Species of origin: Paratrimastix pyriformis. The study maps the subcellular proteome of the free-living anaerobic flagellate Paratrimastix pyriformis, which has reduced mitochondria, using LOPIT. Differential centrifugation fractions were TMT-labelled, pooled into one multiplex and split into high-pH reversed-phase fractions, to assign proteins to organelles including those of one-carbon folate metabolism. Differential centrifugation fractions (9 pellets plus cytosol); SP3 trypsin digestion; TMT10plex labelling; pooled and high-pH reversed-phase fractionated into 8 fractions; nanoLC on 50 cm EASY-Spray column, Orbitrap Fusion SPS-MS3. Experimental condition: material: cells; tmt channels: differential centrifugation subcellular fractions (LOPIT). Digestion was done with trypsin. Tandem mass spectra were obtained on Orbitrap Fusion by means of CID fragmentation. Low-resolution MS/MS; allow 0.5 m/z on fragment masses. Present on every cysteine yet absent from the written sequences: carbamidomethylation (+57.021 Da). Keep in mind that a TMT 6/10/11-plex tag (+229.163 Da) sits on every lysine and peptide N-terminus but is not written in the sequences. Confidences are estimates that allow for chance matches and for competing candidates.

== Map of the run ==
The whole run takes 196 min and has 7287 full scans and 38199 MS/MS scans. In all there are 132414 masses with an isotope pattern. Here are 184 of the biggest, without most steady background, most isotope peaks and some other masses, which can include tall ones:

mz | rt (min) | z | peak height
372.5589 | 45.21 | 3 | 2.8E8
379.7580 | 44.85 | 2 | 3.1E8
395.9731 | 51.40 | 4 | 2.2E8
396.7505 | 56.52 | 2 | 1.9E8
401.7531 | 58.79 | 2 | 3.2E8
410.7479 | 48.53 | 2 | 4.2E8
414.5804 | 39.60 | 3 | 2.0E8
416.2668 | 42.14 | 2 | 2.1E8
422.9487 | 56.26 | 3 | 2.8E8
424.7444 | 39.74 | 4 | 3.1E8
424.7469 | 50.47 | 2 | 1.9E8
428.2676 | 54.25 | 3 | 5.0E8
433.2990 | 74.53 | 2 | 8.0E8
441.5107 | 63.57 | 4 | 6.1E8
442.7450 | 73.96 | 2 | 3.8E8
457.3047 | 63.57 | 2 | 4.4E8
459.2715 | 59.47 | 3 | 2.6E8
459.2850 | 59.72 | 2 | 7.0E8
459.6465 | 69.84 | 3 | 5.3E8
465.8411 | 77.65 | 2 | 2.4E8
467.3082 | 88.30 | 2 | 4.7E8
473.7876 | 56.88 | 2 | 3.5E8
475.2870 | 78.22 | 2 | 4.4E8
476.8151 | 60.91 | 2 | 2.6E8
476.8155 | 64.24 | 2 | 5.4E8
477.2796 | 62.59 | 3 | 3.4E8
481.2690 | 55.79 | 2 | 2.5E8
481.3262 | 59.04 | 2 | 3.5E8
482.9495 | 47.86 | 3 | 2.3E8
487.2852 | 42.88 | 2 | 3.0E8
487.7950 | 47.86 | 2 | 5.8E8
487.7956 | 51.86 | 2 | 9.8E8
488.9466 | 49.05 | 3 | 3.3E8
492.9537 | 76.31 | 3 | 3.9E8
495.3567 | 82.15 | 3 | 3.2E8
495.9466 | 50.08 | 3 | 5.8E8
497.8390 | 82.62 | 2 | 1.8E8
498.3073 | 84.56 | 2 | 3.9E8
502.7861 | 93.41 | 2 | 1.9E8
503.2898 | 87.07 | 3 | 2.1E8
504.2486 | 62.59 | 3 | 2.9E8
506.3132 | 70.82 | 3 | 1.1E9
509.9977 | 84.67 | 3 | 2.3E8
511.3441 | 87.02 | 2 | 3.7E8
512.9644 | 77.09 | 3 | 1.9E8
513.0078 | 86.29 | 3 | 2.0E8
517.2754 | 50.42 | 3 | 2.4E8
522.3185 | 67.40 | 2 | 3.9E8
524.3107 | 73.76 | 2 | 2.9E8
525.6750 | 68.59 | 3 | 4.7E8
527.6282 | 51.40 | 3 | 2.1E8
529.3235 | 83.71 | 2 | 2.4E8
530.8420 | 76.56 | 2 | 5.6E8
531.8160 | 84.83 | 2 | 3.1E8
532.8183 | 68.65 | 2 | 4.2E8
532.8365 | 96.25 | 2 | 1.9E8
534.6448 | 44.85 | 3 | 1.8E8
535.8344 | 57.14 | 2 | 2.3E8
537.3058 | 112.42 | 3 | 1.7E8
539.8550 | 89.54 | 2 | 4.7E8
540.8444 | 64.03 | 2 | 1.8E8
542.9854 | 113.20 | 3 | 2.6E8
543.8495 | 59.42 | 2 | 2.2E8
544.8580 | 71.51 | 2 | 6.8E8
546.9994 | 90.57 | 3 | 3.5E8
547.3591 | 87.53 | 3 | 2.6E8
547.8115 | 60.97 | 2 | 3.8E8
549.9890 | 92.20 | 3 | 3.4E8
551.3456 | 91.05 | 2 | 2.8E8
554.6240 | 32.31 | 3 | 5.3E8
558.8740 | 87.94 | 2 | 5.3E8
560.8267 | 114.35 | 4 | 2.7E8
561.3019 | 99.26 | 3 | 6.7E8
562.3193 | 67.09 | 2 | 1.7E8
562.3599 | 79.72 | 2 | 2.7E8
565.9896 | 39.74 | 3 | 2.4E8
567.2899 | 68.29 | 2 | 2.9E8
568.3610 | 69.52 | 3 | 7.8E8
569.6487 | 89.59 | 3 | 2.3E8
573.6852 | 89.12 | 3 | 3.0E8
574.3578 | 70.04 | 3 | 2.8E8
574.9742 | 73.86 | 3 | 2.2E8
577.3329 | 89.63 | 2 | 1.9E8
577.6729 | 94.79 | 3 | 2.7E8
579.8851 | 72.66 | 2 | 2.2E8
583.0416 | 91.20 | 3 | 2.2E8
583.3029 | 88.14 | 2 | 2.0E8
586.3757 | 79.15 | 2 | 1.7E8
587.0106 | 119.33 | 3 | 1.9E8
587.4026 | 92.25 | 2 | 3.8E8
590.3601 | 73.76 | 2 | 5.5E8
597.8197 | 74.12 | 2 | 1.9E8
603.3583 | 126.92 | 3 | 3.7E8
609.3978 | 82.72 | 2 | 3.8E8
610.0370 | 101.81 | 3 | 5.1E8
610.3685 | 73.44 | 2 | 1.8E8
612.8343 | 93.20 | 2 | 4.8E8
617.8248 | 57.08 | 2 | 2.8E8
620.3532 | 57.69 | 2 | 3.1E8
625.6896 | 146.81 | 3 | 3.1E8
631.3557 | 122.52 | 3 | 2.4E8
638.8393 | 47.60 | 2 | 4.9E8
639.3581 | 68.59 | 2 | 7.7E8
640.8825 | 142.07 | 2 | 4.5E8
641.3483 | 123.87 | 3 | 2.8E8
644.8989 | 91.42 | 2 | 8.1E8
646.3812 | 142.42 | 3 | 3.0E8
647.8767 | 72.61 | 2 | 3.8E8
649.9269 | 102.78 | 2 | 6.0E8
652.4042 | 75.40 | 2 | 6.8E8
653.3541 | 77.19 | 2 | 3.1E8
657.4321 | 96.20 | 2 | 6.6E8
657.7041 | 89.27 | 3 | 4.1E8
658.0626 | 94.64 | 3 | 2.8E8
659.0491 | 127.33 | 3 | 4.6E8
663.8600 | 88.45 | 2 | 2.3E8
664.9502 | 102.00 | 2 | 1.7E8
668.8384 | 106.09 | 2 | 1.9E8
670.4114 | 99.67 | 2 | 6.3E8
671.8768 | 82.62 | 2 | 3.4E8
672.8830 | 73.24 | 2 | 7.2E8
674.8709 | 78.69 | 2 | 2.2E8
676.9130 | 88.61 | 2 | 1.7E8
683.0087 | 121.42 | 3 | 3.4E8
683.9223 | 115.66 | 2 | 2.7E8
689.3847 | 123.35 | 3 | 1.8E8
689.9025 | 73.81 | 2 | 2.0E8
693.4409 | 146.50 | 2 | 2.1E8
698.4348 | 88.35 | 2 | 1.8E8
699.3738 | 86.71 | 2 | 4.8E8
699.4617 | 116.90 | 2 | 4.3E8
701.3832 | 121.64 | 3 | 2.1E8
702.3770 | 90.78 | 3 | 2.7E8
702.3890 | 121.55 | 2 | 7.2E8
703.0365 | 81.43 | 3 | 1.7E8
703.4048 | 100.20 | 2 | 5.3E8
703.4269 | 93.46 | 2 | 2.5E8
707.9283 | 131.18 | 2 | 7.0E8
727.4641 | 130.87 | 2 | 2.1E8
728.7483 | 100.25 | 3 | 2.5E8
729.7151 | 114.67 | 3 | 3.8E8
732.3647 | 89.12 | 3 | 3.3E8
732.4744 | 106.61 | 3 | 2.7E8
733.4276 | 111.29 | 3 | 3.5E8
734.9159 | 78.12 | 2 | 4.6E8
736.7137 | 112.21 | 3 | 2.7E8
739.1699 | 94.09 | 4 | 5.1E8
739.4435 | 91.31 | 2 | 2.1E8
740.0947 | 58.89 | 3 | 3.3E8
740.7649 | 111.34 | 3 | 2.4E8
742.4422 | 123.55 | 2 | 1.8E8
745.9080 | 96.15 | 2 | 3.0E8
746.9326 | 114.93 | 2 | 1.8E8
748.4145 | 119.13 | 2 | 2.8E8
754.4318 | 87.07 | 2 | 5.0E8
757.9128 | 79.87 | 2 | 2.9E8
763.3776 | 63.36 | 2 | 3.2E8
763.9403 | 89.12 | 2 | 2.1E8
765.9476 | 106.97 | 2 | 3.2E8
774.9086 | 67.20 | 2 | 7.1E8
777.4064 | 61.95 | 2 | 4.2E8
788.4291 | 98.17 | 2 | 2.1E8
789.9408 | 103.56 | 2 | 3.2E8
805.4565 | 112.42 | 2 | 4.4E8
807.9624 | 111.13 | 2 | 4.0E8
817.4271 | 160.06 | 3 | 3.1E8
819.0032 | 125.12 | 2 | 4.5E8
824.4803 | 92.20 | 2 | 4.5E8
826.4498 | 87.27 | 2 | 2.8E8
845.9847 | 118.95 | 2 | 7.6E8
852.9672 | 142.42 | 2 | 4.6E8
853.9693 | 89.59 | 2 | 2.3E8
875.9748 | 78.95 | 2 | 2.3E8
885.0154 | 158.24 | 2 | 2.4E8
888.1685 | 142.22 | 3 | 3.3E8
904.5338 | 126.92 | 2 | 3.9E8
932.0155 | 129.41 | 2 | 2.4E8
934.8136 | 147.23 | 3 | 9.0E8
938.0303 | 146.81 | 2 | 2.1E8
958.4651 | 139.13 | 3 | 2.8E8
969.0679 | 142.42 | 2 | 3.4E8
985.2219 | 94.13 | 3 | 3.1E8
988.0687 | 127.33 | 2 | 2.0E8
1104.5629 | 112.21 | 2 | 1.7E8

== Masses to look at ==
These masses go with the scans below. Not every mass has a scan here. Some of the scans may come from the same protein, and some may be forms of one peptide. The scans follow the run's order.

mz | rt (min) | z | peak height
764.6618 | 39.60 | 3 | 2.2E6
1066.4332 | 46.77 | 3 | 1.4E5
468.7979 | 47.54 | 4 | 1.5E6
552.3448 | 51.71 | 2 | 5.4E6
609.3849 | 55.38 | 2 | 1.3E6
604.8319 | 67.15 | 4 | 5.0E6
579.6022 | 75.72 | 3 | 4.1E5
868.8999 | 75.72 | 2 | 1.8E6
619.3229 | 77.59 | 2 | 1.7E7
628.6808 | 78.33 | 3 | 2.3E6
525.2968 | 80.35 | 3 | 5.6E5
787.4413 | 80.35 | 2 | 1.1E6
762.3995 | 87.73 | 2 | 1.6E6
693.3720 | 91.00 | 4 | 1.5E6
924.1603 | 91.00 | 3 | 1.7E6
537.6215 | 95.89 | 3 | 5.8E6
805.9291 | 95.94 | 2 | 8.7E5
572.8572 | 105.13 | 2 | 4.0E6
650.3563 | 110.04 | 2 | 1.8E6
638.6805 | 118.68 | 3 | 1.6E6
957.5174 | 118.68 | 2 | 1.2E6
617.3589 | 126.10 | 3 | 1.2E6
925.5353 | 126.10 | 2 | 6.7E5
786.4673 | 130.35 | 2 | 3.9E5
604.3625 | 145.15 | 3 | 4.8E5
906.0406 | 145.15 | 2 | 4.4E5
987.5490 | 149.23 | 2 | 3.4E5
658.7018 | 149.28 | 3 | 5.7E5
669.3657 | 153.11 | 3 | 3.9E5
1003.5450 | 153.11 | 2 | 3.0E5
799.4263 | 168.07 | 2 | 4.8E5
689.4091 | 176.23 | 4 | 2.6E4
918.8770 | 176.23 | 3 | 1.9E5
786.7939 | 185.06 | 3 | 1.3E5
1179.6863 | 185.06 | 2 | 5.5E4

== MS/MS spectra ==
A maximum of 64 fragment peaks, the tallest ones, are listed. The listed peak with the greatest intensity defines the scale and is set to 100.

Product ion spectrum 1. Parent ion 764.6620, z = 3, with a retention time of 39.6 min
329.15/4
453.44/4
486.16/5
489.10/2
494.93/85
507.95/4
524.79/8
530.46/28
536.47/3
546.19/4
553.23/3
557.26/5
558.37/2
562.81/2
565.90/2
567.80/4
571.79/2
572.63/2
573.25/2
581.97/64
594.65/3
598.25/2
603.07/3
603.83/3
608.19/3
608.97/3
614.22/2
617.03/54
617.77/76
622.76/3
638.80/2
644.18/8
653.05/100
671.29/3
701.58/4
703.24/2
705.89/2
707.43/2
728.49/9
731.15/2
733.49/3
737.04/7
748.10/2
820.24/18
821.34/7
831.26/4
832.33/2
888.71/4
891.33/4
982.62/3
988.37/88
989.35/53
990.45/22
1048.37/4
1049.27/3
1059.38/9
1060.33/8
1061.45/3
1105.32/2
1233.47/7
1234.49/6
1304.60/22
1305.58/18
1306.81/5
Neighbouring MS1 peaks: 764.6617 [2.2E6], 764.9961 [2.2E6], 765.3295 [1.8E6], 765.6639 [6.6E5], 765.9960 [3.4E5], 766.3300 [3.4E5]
Top candidate: QQAGGCGCGGAAPAGGCGCGPR (0.99)
Annotated peaks: y(3) (329.15) | b(2) (486.16) | y(10)^2 (494.93) | y(11)^2 (530.46) | y(5) (546.19) | b(3) (557.26) | b(3) M+1 (558.37) | y(12)^2 (565.90) | b(10)^2 (581.97) | b(11)-H2O^2 (608.19) | b(11)^2 (617.03) | y(14)^2 (622.76) | b(12)-H2O^2 or b(12)-NH3^2 (644.18) | b(12)^2 (653.05) | b(5) (671.29) | y(8) (820.24) | y(8) M+1 (821.34) | y(9) (891.33) | y(10) (988.37) | y(10) M+1 (989.35) | b(8) (1048.37) | b(8) M+1 (1049.27) | y(11) (1059.38) | y(11) M+1 (1060.33) | b(11) (1233.47) | b(11) M+1 (1234.49) | b(12) (1304.60) | b(12) M+1 (1305.58)

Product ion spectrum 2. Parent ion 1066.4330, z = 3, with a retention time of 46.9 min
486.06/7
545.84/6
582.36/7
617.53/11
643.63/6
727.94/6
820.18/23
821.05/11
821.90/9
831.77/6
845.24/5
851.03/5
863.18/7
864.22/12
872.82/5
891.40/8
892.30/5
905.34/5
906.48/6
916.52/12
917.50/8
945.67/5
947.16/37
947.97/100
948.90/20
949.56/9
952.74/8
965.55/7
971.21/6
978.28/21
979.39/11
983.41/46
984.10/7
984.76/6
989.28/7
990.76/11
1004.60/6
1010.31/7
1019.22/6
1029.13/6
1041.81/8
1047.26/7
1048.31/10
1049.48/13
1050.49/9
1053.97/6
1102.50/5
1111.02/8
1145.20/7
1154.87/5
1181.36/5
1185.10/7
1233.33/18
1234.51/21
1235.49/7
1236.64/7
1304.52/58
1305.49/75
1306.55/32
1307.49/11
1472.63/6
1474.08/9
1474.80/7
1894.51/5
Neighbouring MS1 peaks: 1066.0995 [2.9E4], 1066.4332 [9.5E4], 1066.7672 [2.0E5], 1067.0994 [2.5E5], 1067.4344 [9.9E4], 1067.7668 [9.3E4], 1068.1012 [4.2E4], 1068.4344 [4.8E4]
Top candidate: QQAGGCGCGGAAPAGGCGCGGAASAGGCGCGPR (0.90)
Annotated peaks: b(2) (486.06) | y(14)^2 or b(11)^2 (617.53) | y(8) (820.18) | y(8) M+1 (821.05) | y(19)^2 (863.18) | y(9) (891.40) | y(9) M+1 (892.30) | y(21)^2 (947.16) | y(10) (978.28) | y(10) M+1 (979.39) | b(8) (1048.31) | y(11) (1049.48) | y(11) M+1 (1050.49) | b(11) (1233.33) | y(14) (1234.51) | y(14) M+1 (1235.49) | b(12) (1304.52) | b(14) (1472.63)

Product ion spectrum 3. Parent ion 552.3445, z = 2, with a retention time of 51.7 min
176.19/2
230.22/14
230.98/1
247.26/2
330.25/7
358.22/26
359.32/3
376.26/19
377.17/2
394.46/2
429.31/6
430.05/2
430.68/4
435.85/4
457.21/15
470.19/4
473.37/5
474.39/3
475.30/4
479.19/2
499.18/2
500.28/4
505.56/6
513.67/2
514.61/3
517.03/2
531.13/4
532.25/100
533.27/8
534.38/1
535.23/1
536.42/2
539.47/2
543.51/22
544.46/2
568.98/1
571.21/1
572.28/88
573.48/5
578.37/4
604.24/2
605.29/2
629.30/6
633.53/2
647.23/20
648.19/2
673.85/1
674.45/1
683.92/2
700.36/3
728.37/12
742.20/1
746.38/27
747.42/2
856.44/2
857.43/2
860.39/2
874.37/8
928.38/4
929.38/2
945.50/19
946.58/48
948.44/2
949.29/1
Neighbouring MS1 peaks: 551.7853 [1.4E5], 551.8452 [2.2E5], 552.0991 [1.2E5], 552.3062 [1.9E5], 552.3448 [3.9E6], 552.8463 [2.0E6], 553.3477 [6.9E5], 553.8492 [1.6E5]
Top candidate: EGGVGVK (0.60); alternatively anything else (0.40)
Annotated peaks: y(1)-H2O (358.22) | y(1) (376.26) | y(1) M+1 (377.17) | y(2)-H2O (457.21) | b(3) (473.37) | y(2) (475.30) | y(3) (532.25) | y(3) M+1 (533.27) | parent-H2O^2 (543.51) | b(4) (572.28) | b(5) (629.30) | a(6) (700.36) | b(6) (728.37)

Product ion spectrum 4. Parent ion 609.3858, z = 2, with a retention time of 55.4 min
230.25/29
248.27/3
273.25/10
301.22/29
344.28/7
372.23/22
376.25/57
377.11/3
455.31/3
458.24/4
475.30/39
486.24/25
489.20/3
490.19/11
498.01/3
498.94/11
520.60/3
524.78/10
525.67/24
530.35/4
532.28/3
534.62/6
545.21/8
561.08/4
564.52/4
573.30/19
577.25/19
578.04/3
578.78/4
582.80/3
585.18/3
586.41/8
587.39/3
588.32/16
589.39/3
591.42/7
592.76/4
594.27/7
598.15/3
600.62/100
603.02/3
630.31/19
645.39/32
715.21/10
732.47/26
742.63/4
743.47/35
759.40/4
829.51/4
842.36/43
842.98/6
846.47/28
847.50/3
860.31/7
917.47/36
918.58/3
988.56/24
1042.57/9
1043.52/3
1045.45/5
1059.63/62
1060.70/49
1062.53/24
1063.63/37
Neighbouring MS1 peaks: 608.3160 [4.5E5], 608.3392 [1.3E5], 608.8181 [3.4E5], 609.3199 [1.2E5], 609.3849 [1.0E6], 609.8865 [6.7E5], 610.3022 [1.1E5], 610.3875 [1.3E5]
Top candidate: AANSGIVK (0.99)
Annotated peaks: a(1) (273.25) | b(1) (301.22) | a(2) (344.28) | b(2) (372.23) | y(1) (376.25) | y(1) M+1 (377.11) | y(2) (475.30) | b(3) (486.24) | b(4) (573.30) | y(3) (588.32) | y(3) M+1 (589.39) | parent-H2O^2 (600.62) | b(5) (630.31) | y(4) (645.39) | y(5) (732.47) | b(6) (743.47) | y(6)-NH3 (829.51) | b(7) (842.36) | y(6) (846.47) | y(6) M+1 (847.50) | y(7) (917.47) | y(7) M+1 (918.58)

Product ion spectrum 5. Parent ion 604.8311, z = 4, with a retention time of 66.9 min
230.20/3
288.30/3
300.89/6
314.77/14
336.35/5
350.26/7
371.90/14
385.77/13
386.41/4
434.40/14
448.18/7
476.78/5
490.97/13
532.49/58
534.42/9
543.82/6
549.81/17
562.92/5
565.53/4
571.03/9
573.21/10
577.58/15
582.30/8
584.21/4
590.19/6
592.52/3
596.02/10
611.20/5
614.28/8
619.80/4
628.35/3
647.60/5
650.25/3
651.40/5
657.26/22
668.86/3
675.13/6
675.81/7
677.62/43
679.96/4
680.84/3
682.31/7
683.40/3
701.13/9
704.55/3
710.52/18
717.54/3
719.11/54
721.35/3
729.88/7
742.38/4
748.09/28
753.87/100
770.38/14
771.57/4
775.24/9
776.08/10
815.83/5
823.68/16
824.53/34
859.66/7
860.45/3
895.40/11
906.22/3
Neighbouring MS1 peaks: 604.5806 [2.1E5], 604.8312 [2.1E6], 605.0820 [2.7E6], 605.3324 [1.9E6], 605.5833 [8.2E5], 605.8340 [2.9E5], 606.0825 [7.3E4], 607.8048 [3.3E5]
Top candidate: RLEAAPLSGNDKEECLR (0.99)
Annotated peaks: y(2) (288.30) | b(3)^2 (314.77) | b(5)^2 (385.77) | b(1) (386.41) | b(6)^2 (434.40) | y(3) (448.18) | b(7)^2 (490.97) | y(6)^2 (532.49) | b(8)^2 (534.42) | y(12)^3 (549.81) | b(9)^2 (562.92) | b(13)^3 (614.28) | b(3) (628.35) | b(14)^3 (657.26) | b(11)^2 (677.62) | y(10)^2 (719.11) | b(5) (770.38) | b(5) M+1 (771.57) | y(11)^2 (775.24) | y(13)^2 (859.66) | y(14)^2 (895.40)

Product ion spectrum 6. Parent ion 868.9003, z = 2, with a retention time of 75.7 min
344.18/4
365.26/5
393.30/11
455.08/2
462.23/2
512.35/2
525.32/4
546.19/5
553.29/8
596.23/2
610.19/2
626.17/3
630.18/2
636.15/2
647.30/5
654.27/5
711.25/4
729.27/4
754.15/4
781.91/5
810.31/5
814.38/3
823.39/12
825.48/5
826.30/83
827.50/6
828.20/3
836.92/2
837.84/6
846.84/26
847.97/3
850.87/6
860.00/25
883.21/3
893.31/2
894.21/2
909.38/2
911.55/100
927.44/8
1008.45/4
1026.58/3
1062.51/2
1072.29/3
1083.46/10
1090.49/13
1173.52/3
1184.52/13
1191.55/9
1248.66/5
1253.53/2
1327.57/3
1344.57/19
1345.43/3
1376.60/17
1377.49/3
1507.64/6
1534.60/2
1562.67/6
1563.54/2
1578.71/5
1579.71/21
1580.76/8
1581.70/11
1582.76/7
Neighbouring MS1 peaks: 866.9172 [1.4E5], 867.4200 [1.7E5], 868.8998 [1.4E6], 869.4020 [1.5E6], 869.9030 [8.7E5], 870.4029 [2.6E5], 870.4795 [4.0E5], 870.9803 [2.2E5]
Top candidate: YCTGDTYTGQWR (0.99)
Annotated peaks: y(2)-NH3 (344.18) | a(1) (365.26) | b(1) (393.30) | a(2) (525.32) | y(4) (546.19) | b(2) (553.29) | y(5) (647.30) | b(3) (654.27) | b(4) (711.25) | y(6) (810.31) | b(5) (826.30) | parent-H2O^2 (860.00) | b(6)-H2O (909.38) | y(7) (911.55) | b(6) (927.44) | y(8)-H2O (1008.45) | y(8) (1026.58) | a(7) (1062.51) | y(9) (1083.46) | b(7) (1090.49) | b(8)-H2O (1173.52) | y(10) (1184.52) | b(8) (1191.55) | b(9) (1248.66) | y(11)-NH3 (1327.57) | y(11) (1344.57) | y(11) M+1 (1345.43) | b(10) (1376.60) | b(10) M+1 (1377.49) | b(11) (1562.67) | b(11) M+1 (1563.54)

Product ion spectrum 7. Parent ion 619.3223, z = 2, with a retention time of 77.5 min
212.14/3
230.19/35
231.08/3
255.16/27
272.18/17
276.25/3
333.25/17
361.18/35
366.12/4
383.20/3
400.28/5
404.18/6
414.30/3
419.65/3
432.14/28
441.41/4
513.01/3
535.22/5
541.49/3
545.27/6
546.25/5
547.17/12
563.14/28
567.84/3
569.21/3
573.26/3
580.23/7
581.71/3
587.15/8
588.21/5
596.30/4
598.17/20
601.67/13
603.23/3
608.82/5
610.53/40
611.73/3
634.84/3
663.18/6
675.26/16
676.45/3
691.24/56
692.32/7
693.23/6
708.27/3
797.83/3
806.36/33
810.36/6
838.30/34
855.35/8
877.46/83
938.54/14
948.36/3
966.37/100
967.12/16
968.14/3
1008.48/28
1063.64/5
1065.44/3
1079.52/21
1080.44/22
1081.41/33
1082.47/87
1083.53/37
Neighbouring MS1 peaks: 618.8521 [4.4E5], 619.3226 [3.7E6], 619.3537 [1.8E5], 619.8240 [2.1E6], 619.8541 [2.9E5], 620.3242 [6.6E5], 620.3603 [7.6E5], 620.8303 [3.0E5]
Top candidate: MAMQFQPR (0.99)
Annotated peaks: y(2) (272.18) | a(1) (333.25) | b(1) (361.18) | y(3)-NH3 (383.20) | y(3) (400.28) | a(2) (404.18) | b(2) (432.14) | a(3) (535.22) | b(3)-H2O (545.27) | y(4) (547.17) | b(3) (563.14) | parent-H2O^2 (610.53) | y(5) (675.26) | y(5) M+1 (676.45) | b(4) (691.24) | b(4) M+1 (692.32) | y(6) (806.36) | a(5) (810.36) | b(5) (838.30) | y(7) (877.46) | b(6)-H2O (948.36) | b(6) (966.37)

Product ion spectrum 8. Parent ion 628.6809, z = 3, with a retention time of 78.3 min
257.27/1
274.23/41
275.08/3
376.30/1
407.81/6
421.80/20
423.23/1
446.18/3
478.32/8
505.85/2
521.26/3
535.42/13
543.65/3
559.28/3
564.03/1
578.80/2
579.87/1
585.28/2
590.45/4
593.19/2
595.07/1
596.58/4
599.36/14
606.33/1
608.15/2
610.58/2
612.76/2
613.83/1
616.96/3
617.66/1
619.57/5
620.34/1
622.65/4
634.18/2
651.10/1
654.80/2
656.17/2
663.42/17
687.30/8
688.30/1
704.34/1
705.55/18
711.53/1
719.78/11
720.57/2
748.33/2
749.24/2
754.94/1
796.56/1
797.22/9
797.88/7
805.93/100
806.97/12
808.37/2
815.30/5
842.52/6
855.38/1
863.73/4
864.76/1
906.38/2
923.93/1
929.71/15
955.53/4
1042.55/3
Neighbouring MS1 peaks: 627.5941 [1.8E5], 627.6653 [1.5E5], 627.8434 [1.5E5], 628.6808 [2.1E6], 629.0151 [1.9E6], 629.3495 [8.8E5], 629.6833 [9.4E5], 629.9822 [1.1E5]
Top candidate: YQLAHINQGAIGDVR (0.99)
Annotated peaks: y(2) (274.23) | b(5)^2 (421.80) | y(4) (446.18) | b(6)^2 (478.32) | b(2) (521.26) | b(7)^2 (535.42) | y(5) (559.28) | b(8)^2 (599.36) | y(12)-H2O^2 (616.96) | b(10)^2 (663.42) | y(7) (687.30) | y(7) M+1 (688.30) | b(4) (705.55) | b(11)^2 (719.78) | b(13)-H2O^2 (797.22) | b(13)^2 (805.93) | y(8) (815.30) | b(5) (842.52) | y(9) (929.71) | b(6) (955.53) | y(10) (1042.55)

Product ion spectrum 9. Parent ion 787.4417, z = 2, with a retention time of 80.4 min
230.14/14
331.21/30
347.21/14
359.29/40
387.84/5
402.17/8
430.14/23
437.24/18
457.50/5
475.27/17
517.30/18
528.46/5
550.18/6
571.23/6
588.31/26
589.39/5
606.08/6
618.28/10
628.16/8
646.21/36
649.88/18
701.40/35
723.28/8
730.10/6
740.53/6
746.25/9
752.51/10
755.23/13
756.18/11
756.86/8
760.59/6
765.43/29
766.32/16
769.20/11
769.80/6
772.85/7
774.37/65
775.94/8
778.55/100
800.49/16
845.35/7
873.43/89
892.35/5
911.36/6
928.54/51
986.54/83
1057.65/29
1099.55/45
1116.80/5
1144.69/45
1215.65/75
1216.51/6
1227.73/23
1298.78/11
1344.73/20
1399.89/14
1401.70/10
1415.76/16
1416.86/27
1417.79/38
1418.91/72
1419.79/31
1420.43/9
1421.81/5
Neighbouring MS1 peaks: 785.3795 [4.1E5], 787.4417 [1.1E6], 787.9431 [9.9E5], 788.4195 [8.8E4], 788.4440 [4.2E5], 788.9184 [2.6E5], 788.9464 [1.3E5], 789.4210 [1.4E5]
Top candidate: EASEQVILQATR (0.99)
Annotated peaks: a(1) (331.21) | y(3) (347.21) | b(1) (359.29) | a(2) (402.17) | b(2) (430.14) | y(4) (475.27) | b(3) (517.30) | y(5)-NH3 (571.23) | y(5) (588.31) | y(5) M+1 (589.39) | a(4) (618.28) | b(4)-H2O (628.16) | b(4) (646.21) | y(6) (701.40) | b(5) (774.37) | parent-H2O^2 (778.55) | y(7) (800.49) | a(6) (845.35) | b(6) (873.43) | y(8) (928.54) | b(7) (986.54) | y(9) (1057.65) | b(8) (1099.55) | y(10) (1144.69) | y(11) (1215.65) | y(11) M+1 (1216.51) | b(9) (1227.73) | b(10) (1298.78) | b(11) (1399.89)

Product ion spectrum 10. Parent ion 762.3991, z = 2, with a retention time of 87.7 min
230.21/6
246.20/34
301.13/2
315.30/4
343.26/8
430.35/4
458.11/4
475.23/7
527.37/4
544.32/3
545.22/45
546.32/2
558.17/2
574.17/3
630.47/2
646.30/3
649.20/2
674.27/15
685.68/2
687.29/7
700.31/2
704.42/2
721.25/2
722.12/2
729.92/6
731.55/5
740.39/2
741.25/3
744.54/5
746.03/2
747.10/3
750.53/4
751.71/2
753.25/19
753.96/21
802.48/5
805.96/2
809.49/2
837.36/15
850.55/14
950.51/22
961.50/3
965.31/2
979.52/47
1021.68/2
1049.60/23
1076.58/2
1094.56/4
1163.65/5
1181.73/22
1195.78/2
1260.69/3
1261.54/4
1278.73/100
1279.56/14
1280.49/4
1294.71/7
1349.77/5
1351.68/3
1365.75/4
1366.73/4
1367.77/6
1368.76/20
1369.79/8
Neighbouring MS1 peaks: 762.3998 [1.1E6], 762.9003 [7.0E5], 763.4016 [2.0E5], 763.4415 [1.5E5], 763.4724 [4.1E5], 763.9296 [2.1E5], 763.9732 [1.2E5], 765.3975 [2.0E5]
Top candidate: LSDEYLVNDAR (0.99)
Annotated peaks: y(2) (246.20) | a(1) (315.30) | b(1) (343.26) | b(2) (430.35) | y(4) (475.23) | b(3)-H2O (527.37) | b(3) (545.22) | b(3) M+1 (546.32) | y(5) (574.17) | a(4) (646.30) | b(4) (674.27) | y(6) (687.29) | parent-H2O^2 (753.25) | b(5) (837.36) | y(7) (850.55) | b(6) (950.51) | y(8)-H2O (961.50) | y(8) (979.52) | a(7) (1021.68) | b(7) (1049.60) | y(9)-H2O (1076.58) | y(9) (1094.56) | b(8) (1163.65) | y(10) (1181.73) | b(9)-H2O (1260.69) | b(9)-NH3 (1261.54) | b(9) (1278.73) | b(9) M+1 (1279.56) | b(10) (1349.77)

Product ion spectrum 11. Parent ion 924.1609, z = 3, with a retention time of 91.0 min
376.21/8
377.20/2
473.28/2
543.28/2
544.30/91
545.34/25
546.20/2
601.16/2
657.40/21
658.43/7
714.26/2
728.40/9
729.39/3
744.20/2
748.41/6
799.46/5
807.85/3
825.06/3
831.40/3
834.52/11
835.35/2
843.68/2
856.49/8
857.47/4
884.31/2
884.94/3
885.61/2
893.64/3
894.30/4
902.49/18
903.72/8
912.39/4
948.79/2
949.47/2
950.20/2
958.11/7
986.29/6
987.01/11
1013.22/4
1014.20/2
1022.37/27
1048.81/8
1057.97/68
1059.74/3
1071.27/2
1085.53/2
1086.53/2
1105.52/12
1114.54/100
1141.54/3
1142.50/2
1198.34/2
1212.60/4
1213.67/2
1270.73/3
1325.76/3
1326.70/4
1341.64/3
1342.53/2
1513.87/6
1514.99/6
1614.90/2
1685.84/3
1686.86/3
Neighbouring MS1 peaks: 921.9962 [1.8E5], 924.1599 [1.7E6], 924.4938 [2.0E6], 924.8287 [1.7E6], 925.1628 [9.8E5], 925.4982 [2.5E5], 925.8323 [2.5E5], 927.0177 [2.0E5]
Top candidate: EAGEGASAPAAEATATATQGAALPAK (0.99)
Annotated peaks: y(1) (376.21) | y(1) M+1 (377.20) | y(9)^2 (543.28) | y(3) (544.30) | y(3) M+1 (545.34) | y(4) (657.40) | y(4) M+1 (658.43) | y(5) (728.40) | y(5) M+1 (729.39) | b(6) (744.20) | b(15)-H2O^2 (748.41) | y(6) (799.46) | b(16)^2 (807.85) | b(7) (831.40) | b(17)-H2O^2 (834.52) | y(7) (856.49) | y(7) M+1 (857.47) | b(18)-H2O^2 (884.94) | b(8) (902.49) | b(19)^2 (958.11) | b(21)^2 (1022.37) | b(22)^2 (1057.97) | y(9) (1085.53) | y(9) M+1 (1086.53) | b(23)-H2O^2 or b(23)-NH3^2 (1105.52) | b(23)^2 (1114.54) | b(11) (1141.54) | b(11) M+1 (1142.50) | b(13) (1341.64) | b(13) M+1 (1342.53) | b(17) (1685.84) | b(17) M+1 (1686.86)

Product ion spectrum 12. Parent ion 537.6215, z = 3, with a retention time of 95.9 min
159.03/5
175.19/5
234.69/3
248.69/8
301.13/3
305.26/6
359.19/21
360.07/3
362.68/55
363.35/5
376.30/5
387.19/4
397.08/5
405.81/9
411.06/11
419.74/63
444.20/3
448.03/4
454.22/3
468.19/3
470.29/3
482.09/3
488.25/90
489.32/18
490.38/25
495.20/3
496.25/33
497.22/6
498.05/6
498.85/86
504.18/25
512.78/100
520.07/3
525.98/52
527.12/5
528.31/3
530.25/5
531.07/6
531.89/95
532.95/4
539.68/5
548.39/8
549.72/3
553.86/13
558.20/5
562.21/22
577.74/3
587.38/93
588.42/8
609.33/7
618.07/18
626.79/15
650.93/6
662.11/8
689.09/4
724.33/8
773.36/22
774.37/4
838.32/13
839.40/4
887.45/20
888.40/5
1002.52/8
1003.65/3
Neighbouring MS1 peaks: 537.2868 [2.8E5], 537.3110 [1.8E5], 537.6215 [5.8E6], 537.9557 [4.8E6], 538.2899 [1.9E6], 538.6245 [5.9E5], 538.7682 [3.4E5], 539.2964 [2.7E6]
Top candidate: EHLDNWVEALR (0.99)
Annotated peaks: Imm-W (159.03) | y(1) (175.19) | b(2)^2 (248.69) | b(3)^2 (305.26) | y(3) or b(1) (359.19) | b(4)^2 (362.68) | y(6)^2 (387.19) | b(5)-H2O^2 or b(5)-NH3^2 (411.06) | b(5)^2 (419.74) | y(7)^2 (444.20) | a(2) (468.19) | y(4)-H2O (470.29) | y(4) (488.25) | y(4) M+1 (489.32) | b(2) (496.25) | b(2) M+1 (497.22) | b(6)-NH3^2 or b(6)-H2O^2 (504.18) | b(6)^2 (512.78) | parent-H2O^3 (531.89) | y(9)^2 (558.20) | b(7)^2 (562.21) | y(5) (587.38) | y(5) M+1 (588.42) | b(3) (609.33) | y(10)^2 or b(8)^2 (626.79) | b(4) (724.33) | y(6) (773.36) | y(6) M+1 (774.37) | b(5) (838.32) | b(5) M+1 (839.40) | y(7) (887.45) | y(7) M+1 (888.40) | y(8) (1002.52) | y(8) M+1 (1003.65)

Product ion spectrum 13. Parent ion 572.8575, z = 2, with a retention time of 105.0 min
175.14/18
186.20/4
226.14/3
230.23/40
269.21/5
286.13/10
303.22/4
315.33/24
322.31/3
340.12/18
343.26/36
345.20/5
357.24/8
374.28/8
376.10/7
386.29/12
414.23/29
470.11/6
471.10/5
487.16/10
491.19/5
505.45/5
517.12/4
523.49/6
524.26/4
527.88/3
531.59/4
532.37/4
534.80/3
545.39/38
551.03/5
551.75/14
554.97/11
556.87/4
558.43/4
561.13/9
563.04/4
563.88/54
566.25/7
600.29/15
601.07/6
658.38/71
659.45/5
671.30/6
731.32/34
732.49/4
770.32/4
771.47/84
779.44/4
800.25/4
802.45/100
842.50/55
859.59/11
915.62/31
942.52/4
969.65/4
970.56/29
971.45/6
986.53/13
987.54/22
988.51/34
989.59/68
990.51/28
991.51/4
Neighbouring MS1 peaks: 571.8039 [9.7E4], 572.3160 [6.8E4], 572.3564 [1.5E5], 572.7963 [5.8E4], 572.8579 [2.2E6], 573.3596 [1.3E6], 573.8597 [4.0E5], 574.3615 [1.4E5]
Top candidate: LAMILAQR (0.99)
Annotated peaks: y(1) (175.14) | y(2)-NH3 (286.13) | y(2) (303.22) | a(1) (315.33) | b(1) (343.26) | y(3)-NH3 (357.24) | y(3) (374.28) | a(2) (386.29) | b(2) (414.23) | y(4) (487.16) | b(3) (545.39) | parent-H2O^2 (563.88) | y(5) (600.29) | b(4) (658.38) | b(4) M+1 (659.45) | y(6) (731.32) | y(6) M+1 (732.49) | b(5) (771.47) | y(7) (802.45) | b(6) (842.50) | b(7) (970.56) | b(7) M+1 (971.45)

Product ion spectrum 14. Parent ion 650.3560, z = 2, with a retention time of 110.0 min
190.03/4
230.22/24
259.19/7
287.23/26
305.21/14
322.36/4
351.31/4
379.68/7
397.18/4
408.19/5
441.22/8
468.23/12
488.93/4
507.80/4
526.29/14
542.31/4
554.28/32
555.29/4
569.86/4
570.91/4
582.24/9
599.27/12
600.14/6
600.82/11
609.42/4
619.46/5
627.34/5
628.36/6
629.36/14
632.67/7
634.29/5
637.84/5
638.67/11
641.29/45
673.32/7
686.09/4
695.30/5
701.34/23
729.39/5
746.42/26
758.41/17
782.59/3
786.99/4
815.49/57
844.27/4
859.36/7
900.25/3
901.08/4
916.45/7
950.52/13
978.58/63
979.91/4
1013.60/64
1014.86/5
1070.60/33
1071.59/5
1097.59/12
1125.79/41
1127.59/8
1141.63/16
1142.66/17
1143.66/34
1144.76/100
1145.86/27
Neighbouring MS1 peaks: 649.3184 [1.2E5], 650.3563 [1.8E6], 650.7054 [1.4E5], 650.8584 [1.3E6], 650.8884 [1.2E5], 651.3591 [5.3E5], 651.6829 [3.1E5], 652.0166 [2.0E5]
Top candidate: GPGLFGGYFR (0.99)
Annotated peaks: a(1) (259.19) | b(1) (287.23) | y(2)-NH3 (305.21) | y(2) (322.36) | b(3) (441.22) | y(3)-NH3 (468.23) | a(4) (526.29) | y(4) (542.31) | b(4) (554.28) | b(4) M+1 (555.29) | y(5)-NH3 (582.24) | y(5) (599.27) | y(5) M+1 (600.14) | parent-H2O^2 (641.29) | b(5) (701.34) | y(6)-NH3 (729.39) | y(6) (746.42) | b(6) (758.41) | b(7) (815.49) | y(7) (859.36) | y(8) (916.45) | a(8) (950.52) | b(8) (978.58) | y(9) (1013.60) | a(9) (1097.59) | b(9) (1125.79)

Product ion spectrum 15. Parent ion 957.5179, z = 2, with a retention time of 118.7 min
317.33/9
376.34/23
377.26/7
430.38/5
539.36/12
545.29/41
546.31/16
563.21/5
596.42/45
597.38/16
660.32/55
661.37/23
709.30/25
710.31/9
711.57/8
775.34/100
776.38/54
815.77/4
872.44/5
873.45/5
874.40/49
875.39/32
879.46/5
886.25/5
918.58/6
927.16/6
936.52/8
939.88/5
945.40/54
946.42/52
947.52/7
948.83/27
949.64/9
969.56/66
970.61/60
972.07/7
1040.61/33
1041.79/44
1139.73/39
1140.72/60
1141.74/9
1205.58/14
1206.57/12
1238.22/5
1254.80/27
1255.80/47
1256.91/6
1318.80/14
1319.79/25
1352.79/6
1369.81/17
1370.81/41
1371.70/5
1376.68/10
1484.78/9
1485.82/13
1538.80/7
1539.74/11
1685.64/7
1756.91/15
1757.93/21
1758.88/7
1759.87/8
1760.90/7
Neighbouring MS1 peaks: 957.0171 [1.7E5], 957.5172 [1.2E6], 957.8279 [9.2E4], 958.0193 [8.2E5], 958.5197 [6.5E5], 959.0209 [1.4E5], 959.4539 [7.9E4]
Top candidate: SLDDDVAPYLGYK (0.99)
Annotated peaks: b(1) (317.33) | y(1) (376.34) | y(1) M+1 (377.26) | b(2) (430.38) | y(2) (539.36) | b(3) (545.29) | b(3) M+1 (546.31) | y(3) (596.42) | y(3) M+1 (597.38) | b(4) (660.32) | b(4) M+1 (661.37) | y(4) (709.30) | y(4) M+1 (710.31) | b(5) (775.34) | b(5) M+1 (776.38) | y(5) (872.44) | b(6) (874.40) | b(6) M+1 (875.39) | b(7) (945.40) | parent-H2O^2 (948.83) | y(6) (969.56) | y(7) (1040.61) | y(8) (1139.73) | b(9) (1205.58) | b(9) M+1 (1206.57) | y(9) (1254.80) | b(10) (1318.80) | y(10)-NH3 (1352.79) | y(10) (1369.81) | y(11) (1484.78) | b(12) (1538.80)

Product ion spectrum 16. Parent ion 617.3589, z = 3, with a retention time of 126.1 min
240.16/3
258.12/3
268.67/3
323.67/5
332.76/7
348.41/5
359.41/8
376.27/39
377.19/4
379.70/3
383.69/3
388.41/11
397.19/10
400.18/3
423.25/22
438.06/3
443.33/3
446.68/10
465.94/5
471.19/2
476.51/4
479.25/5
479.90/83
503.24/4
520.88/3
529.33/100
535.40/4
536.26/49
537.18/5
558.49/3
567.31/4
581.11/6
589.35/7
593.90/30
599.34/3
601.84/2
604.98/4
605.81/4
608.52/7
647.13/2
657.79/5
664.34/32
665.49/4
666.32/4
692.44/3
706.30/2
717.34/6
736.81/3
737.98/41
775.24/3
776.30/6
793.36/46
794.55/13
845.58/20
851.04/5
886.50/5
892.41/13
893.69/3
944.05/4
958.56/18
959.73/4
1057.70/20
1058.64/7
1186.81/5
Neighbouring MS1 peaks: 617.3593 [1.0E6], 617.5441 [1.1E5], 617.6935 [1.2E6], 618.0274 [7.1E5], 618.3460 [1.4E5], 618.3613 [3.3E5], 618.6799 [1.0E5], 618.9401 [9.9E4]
Top candidate: FVLQQLVEQCK (0.99)
Annotated peaks: y(2)^2 (268.67) | y(1) (376.27) | y(4)^2 (397.19) | b(5)^2 (423.25) | y(5)^2 (446.68) | b(6)^2 (479.90) | y(6)^2 (503.24) | b(7)^2 (529.33) | y(2) (536.26) | y(2) M+1 (537.18) | y(7)^2 (567.31) | b(3) (589.35) | b(8)^2 (593.90) | y(3) (664.34) | y(3) M+1 (665.49) | b(4) (717.34) | y(4)-NH3 (776.30) | y(4) (793.36) | y(4) M+1 (794.55) | b(5) (845.58) | y(5) (892.41) | b(6) (958.56) | b(6) M+1 (959.73) | b(7) (1057.70) | b(7) M+1 (1058.64) | b(8) (1186.81)

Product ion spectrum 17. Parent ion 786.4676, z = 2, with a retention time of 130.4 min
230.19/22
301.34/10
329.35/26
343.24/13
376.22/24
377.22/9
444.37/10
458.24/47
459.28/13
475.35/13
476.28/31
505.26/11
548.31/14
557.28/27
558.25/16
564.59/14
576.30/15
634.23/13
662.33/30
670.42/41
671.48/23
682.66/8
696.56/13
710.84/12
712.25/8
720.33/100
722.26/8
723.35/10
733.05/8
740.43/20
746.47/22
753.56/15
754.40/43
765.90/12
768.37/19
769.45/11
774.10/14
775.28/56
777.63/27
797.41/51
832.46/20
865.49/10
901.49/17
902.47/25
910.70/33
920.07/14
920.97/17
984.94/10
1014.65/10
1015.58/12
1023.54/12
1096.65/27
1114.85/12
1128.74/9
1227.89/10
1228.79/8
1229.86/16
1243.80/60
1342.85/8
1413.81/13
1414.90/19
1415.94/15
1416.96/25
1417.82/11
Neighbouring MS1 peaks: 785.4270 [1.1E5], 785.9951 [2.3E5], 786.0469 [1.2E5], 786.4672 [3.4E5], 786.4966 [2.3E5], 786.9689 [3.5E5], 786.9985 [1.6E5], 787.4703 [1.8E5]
Top candidate: VFWLGPQAVVAR (0.99)
Annotated peaks: a(1) (301.34) | b(1) (329.35) | y(4) (444.37) | b(2)-H2O (458.24) | b(2)-H2O M+1 (459.28) | b(2) (476.28) | b(3) (662.33) | y(7)-H2O (722.26) | y(7) (740.43) | b(4) (775.28) | parent-H2O^2 (777.63) | y(8) (797.41) | b(5) (832.46) | a(6) (901.49) | y(9) (910.70) | y(10) (1096.65) | b(8) (1128.74) | y(11) (1243.80)

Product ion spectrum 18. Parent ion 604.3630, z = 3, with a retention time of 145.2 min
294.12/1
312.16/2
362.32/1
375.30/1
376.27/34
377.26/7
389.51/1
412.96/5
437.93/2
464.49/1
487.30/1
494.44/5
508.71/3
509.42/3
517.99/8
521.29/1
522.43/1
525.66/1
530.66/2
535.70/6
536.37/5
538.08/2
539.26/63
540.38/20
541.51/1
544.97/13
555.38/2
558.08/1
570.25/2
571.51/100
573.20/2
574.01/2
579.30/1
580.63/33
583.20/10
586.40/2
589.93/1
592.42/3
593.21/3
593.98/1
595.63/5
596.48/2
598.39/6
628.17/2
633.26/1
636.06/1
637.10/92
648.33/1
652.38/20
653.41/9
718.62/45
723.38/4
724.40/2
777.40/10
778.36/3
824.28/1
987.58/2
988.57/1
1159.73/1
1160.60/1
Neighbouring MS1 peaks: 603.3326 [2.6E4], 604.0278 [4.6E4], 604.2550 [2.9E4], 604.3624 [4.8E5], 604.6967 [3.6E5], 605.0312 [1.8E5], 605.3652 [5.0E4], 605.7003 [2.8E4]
Top candidate: ASFLEPLTALYK (0.99)
Annotated peaks: y(1) (376.27) | y(1) M+1 (377.26) | y(5)^2 (412.96) | b(6)^2 (437.93) | b(7)^2 (494.44) | y(7)^2 (517.99) | b(8)-H2O^2 (535.70) | y(2) (539.26) | y(2) M+1 (540.38) | b(8)^2 (544.97) | b(9)-H2O^2 (571.51) | b(9)^2 (580.63) | parent-H2O^3 (598.39) | b(10)^2 (637.10) | y(3) (652.38) | y(3) M+1 (653.41) | b(11)^2 (718.62) | y(4) (723.38) | y(4) M+1 (724.40) | b(5) (777.40) | b(5) M+1 (778.36) | b(7) (987.58) | b(7) M+1 (988.57)

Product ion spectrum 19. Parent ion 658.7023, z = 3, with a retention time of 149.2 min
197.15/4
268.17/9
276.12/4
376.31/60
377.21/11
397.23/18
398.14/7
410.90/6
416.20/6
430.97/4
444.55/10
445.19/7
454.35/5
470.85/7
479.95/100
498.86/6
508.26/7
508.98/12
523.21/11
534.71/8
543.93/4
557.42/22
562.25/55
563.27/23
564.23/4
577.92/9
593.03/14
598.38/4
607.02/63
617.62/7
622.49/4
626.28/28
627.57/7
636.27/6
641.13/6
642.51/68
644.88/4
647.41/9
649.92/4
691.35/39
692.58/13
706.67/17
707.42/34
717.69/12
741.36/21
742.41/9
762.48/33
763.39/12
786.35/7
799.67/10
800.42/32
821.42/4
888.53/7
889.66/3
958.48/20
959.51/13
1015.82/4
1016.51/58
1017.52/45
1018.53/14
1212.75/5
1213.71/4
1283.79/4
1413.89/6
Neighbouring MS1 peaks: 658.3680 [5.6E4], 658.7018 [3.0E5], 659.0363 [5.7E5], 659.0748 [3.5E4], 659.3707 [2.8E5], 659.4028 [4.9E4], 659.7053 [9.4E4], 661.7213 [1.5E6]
Top candidate: WPIDFQPVAEWK (0.99)
Annotated peaks: y(1) (376.31) | y(1) M+1 (377.21) | b(1) (416.20) | y(6)-H2O^2 (470.85) | y(6)^2 (479.95) | b(6)^2 (508.98) | y(7)-H2O^2 (534.71) | y(7)^2 (543.93) | b(7)^2 (557.42) | y(2) (562.25) | y(2) M+1 (563.27) | a(3) (598.38) | b(8)^2 (607.02) | b(3) (626.28) | b(9)^2 (642.51) | y(3) (691.35) | b(10)^2 (706.67) | b(4) (741.36) | b(4) M+1 (742.41) | y(4) (762.48) | y(4) M+1 (763.39) | b(11)^2 (799.67) | b(5) (888.53) | b(5) M+1 (889.66) | y(6) (958.48) | y(6) M+1 (959.51) | b(6) (1016.51) | b(6) M+1 (1017.52) | b(8) (1212.75) | b(8) M+1 (1213.71) | b(9) (1283.79)

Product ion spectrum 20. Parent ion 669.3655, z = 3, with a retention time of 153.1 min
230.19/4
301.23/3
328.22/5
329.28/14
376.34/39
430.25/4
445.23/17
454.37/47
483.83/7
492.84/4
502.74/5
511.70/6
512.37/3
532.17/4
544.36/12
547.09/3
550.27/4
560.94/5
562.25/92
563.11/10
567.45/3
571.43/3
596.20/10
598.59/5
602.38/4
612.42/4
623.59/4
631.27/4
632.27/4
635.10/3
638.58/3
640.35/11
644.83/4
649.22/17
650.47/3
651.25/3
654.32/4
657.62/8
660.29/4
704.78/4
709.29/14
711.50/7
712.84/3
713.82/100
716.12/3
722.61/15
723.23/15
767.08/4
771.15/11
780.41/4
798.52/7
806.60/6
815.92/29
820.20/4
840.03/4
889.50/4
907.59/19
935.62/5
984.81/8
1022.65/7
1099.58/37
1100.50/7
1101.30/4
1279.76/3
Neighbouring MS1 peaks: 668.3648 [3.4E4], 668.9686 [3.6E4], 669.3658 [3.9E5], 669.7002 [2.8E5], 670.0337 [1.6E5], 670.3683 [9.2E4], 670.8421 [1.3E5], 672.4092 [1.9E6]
Top candidate: VPGLDSWDPTFWK (0.99)
Annotated peaks: a(1) (301.23) | b(1) (329.28) | y(1) (376.34) | y(5)^2 (454.37) | b(7)-H2O^2 (483.83) | b(7)^2 (492.84) | y(2)-H2O (544.36) | y(2) (562.25) | y(2) M+1 (563.11) | y(7)-H2O^2 or y(7)-NH3^2 (596.20) | b(10)-H2O^2 (640.35) | b(10)^2 (649.22) | y(3) (709.29) | b(5) (711.50) | b(11)-H2O^2 (713.82) | b(11)^2 (723.23) | b(6) (798.52) | b(12)^2 (815.92) | y(5)-H2O (889.50) | y(5) (907.59) | y(6) (1022.65) | b(8) (1099.58) | b(8) M+1 (1100.50)

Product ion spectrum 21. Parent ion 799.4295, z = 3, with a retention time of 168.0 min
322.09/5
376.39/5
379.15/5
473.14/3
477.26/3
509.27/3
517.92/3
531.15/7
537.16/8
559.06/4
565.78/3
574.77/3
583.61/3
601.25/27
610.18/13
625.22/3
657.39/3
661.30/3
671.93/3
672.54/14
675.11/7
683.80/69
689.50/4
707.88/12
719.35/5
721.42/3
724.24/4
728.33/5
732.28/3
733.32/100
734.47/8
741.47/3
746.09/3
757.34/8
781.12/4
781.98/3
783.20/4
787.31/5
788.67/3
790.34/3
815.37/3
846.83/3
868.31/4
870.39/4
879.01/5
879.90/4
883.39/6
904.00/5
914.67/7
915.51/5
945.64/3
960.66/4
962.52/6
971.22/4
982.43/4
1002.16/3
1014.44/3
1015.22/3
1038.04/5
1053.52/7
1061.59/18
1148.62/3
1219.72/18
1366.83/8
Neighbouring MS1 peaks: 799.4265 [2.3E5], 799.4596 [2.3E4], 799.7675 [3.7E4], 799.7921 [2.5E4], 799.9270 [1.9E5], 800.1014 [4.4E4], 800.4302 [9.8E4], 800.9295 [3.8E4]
Top candidate: SLVNNPYVNLAVEEW[+3.9949]LFR (0.40); alternatively anything else (0.60)
Annotated peaks: y(2) (322.09) | b(10)^2 (672.54) | b(11)^2 (707.88) | y(6) (883.39) | y(7) (982.43) | b(16)^2 (1038.04) | y(8) (1053.52)

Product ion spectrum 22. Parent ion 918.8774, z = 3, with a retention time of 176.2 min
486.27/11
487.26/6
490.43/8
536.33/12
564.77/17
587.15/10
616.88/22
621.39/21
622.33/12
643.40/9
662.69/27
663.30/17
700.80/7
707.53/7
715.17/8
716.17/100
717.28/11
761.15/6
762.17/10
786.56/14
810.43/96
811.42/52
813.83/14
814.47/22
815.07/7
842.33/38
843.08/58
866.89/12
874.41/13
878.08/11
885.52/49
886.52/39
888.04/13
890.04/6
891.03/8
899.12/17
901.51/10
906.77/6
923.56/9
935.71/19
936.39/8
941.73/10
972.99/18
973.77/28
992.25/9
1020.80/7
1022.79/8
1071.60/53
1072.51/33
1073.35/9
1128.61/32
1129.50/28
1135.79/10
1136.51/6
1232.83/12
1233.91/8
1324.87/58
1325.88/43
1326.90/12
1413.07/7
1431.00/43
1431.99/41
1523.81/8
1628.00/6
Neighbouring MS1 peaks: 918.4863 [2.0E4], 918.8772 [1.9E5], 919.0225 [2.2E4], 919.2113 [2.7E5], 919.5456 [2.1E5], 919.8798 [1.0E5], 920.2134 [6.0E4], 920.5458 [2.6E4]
Top candidate: EVASVAVWGPVPTPLVIPLNPLTR (0.99)
Annotated peaks: y(4) (486.27) | b(8)^2 (536.33) | b(9)^2 (564.77) | y(11)^2 (616.88) | y(13)^2 (716.17) | b(13)^2 (762.17) | b(6) (786.56) | y(7) (810.43) | y(7) M+1 (811.42) | y(15)^2 (814.47) | y(16)^2 (842.33) | b(15)^2 (866.89) | b(7) (885.52) | y(8) (923.56) | y(17)^2 (935.71) | b(17)^2 (972.99) | y(19)^2 (1020.80) | b(8) (1071.60) | b(8) M+1 (1072.51) | b(9) (1128.61) | b(9) M+1 (1129.50) | y(10) (1135.79) | y(11) (1232.83) | y(11) M+1 (1233.91) | b(11) (1324.87) | b(11) M+1 (1325.88) | y(13) (1431.00) | y(13) M+1 (1431.99)

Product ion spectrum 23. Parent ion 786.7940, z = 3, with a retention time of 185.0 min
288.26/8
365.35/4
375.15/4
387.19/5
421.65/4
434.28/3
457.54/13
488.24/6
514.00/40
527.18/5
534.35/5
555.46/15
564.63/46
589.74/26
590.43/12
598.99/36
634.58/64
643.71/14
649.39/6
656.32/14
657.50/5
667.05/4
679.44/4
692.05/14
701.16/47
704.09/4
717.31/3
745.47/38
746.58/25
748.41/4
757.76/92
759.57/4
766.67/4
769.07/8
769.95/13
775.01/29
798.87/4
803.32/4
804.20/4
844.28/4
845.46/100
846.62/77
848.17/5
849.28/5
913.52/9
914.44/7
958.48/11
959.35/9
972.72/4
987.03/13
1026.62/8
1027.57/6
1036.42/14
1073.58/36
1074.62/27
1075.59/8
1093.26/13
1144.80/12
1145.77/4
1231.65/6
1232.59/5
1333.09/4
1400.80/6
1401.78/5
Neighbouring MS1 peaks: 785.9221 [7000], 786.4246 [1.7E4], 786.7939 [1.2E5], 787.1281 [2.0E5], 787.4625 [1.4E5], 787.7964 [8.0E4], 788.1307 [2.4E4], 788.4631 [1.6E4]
Top candidate: LLAAFPALTSADLPVDFVIR (0.99)
Annotated peaks: y(2) (288.26) | y(3) (387.19) | b(7)^2 (457.54) | b(8)^2 (514.00) | b(3) (527.18) | y(4) (534.35) | b(9)^2 or y(10)-NH3^2 (564.63) | b(10)-H2O^2 (598.99) | b(11)-H2O^2 (634.58) | b(11)^2 (643.71) | y(5) (649.39) | y(12)^2 (667.05) | b(12)-H2O^2 (692.05) | b(12)^2 (701.16) | b(5) (745.47) | y(6) (748.41) | b(13)^2 (757.76) | y(7) (845.46) | b(7) (913.52) | y(8) (958.48) | b(17)^2 (987.03) | b(8) (1026.62) | b(8) M+1 (1027.57) | b(18)^2 (1036.42) | y(9) (1073.58) | y(9) M+1 (1074.62) | y(10) (1144.80) | y(10) M+1 (1145.77) | y(11) (1231.65) | y(11) M+1 (1232.59) | b(12) (1400.80) | b(12) M+1 (1401.78)

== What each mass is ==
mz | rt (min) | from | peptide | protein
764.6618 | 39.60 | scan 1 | QQAGGCGCGGAAPAGGCGCGPR | 4Fe-4S ferredoxin (A0ABQ8UHM7)
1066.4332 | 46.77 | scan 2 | QQAGGCGCGGAAPAGGCGCGGAASAGGCGCGPR | 4Fe-4S ferredoxin (A0ABQ8UHM7)
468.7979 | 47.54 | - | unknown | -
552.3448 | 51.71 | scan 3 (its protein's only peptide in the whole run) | EGGVGVK (uncertain) | Uncharacterized protein (A0ABQ8U5P0), if the peptide is right (rests on one peptide)
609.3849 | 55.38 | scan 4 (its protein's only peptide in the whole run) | AANSGIVK | Post-GPI attachment to proteins factor 3 (A0ABQ8UNK8) (rests on one peptide)
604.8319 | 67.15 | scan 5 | RLEAAPLSGNDKEECLR | lipoate--protein ligase (A0ABQ8UK84)
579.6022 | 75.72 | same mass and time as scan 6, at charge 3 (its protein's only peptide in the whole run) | YCTGDTYTGQWR | MORN repeat protein (A0ABQ8ULJ1) (rests on one peptide)
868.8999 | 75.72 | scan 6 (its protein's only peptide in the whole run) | YCTGDTYTGQWR | MORN repeat protein (A0ABQ8ULJ1) (rests on one peptide)
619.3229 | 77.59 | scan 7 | MAMQFQPR | 4Fe-4S ferredoxin (A0ABQ8UHM7)
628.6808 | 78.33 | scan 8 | YQLAHINQGAIGDVR | CubicO group peptidase (A0ABQ8UTU1)
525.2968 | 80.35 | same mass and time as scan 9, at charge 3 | EASEQVILQATR | Uncharacterized protein (A0ABQ8UG00)
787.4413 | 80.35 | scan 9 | EASEQVILQATR | Uncharacterized protein (A0ABQ8UG00)
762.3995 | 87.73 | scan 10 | LSDEYLVNDAR | Phthiocerol synthesis polyketide synthase type I PpsE (A0ABQ8ULC0)
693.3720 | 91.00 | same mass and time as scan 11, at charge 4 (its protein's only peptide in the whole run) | EAGEGASAPAAEATATATQGAALPAK | Pre-rrna-processing protein esf2 (A0ABQ8UST1) (rests on one peptide)
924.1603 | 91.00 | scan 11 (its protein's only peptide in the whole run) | EAGEGASAPAAEATATATQGAALPAK | Pre-rrna-processing protein esf2 (A0ABQ8UST1) (rests on one peptide)
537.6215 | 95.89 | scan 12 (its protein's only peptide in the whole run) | EHLDNWVEALR | DNA-directed RNA polymerase (A0ABQ8U6H2) (rests on one peptide)
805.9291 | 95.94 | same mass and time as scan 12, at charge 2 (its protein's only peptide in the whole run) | EHLDNWVEALR | DNA-directed RNA polymerase (A0ABQ8U6H2) (rests on one peptide)
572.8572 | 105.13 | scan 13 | LAMILAQR | 4Fe-4S ferredoxin (A0ABQ8UHM7)
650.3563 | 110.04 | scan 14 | GPGLFGGYFR | Phthiocerol synthesis polyketide synthase type I PpsE (A0ABQ8ULC0)
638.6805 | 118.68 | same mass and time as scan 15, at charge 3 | SLDDDVAPYLGYK | CubicO group peptidase (A0ABQ8UTU1)
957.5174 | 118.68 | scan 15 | SLDDDVAPYLGYK | CubicO group peptidase (A0ABQ8UTU1)
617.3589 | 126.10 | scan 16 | FVLQQLVEQCK | Phthiocerol synthesis polyketide synthase type I PpsE (A0ABQ8ULC0)
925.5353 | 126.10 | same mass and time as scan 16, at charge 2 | FVLQQLVEQCK | Phthiocerol synthesis polyketide synthase type I PpsE (A0ABQ8ULC0)
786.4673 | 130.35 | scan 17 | VFWLGPQAVVAR | Uncharacterized protein (A0ABQ8UG00)
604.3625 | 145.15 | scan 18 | ASFLEPLTALYK | Phthiocerol synthesis polyketide synthase type I PpsE (A0ABQ8ULC0)
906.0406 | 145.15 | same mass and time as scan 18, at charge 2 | ASFLEPLTALYK | Phthiocerol synthesis polyketide synthase type I PpsE (A0ABQ8ULC0)
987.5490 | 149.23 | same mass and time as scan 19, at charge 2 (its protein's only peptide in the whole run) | WPIDFQPVAEWK | Uncharacterized protein (A0ABQ8UMB6) (rests on one peptide)
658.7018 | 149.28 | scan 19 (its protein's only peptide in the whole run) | WPIDFQPVAEWK | Uncharacterized protein (A0ABQ8UMB6) (rests on one peptide)
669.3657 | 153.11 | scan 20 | VPGLDSWDPTFWK | Phthiocerol synthesis polyketide synthase type I PpsE (A0ABQ8ULC0)
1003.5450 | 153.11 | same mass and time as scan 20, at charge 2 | VPGLDSWDPTFWK | Phthiocerol synthesis polyketide synthase type I PpsE (A0ABQ8ULC0)
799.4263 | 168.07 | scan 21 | SLVNNPYVNLAVEEW[+3.9949]LFR (only a guess) | lipoate--protein ligase (A0ABQ8UK84), if the peptide is right
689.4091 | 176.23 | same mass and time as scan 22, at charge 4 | EVASVAVWGPVPTPLVIPLNPLTR | Uncharacterized protein (A0ABQ8UG00)
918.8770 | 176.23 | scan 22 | EVASVAVWGPVPTPLVIPLNPLTR | Uncharacterized protein (A0ABQ8UG00)
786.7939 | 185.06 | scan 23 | LLAAFPALTSADLPVDFVIR | Phthiocerol synthesis polyketide synthase type I PpsE (A0ABQ8ULC0)
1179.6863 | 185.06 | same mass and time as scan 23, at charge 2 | LLAAFPALTSADLPVDFVIR | Phthiocerol synthesis polyketide synthase type I PpsE (A0ABQ8ULC0)

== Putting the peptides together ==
- Scans 1, 2, 7 and 13: 4 peptides of 4Fe-4S ferredoxin (PAPYR_5507, A0ABQ8UHM7). These scans cover residues 218-225, 308-315, 401-422 and 478-510 of its 599 residues.
- Scans 8 and 15: 2 peptides of CubicO group peptidase (PAPYR_524, A0ABQ8UTU1). These scans cover residues 297-309 and 513-527 of its 629 residues.
- Scans 9, 17 and 22: 3 peptides of Uncharacterized protein (PAPYR_6162, A0ABQ8UG00). These scans cover residues 157-180, 425-436 and 649-660 of its 1413 residues.
- Scans 10, 14, 16, 18, 20 and 23: 6 peptides of Phthiocerol synthesis polyketide synthase type I PpsE (PAPYR_3712, A0ABQ8ULC0). These scans cover residues 122-131, 286-296, 352-363, 574-586, 1918-1937 and 2147-2157 of its 2519 residues.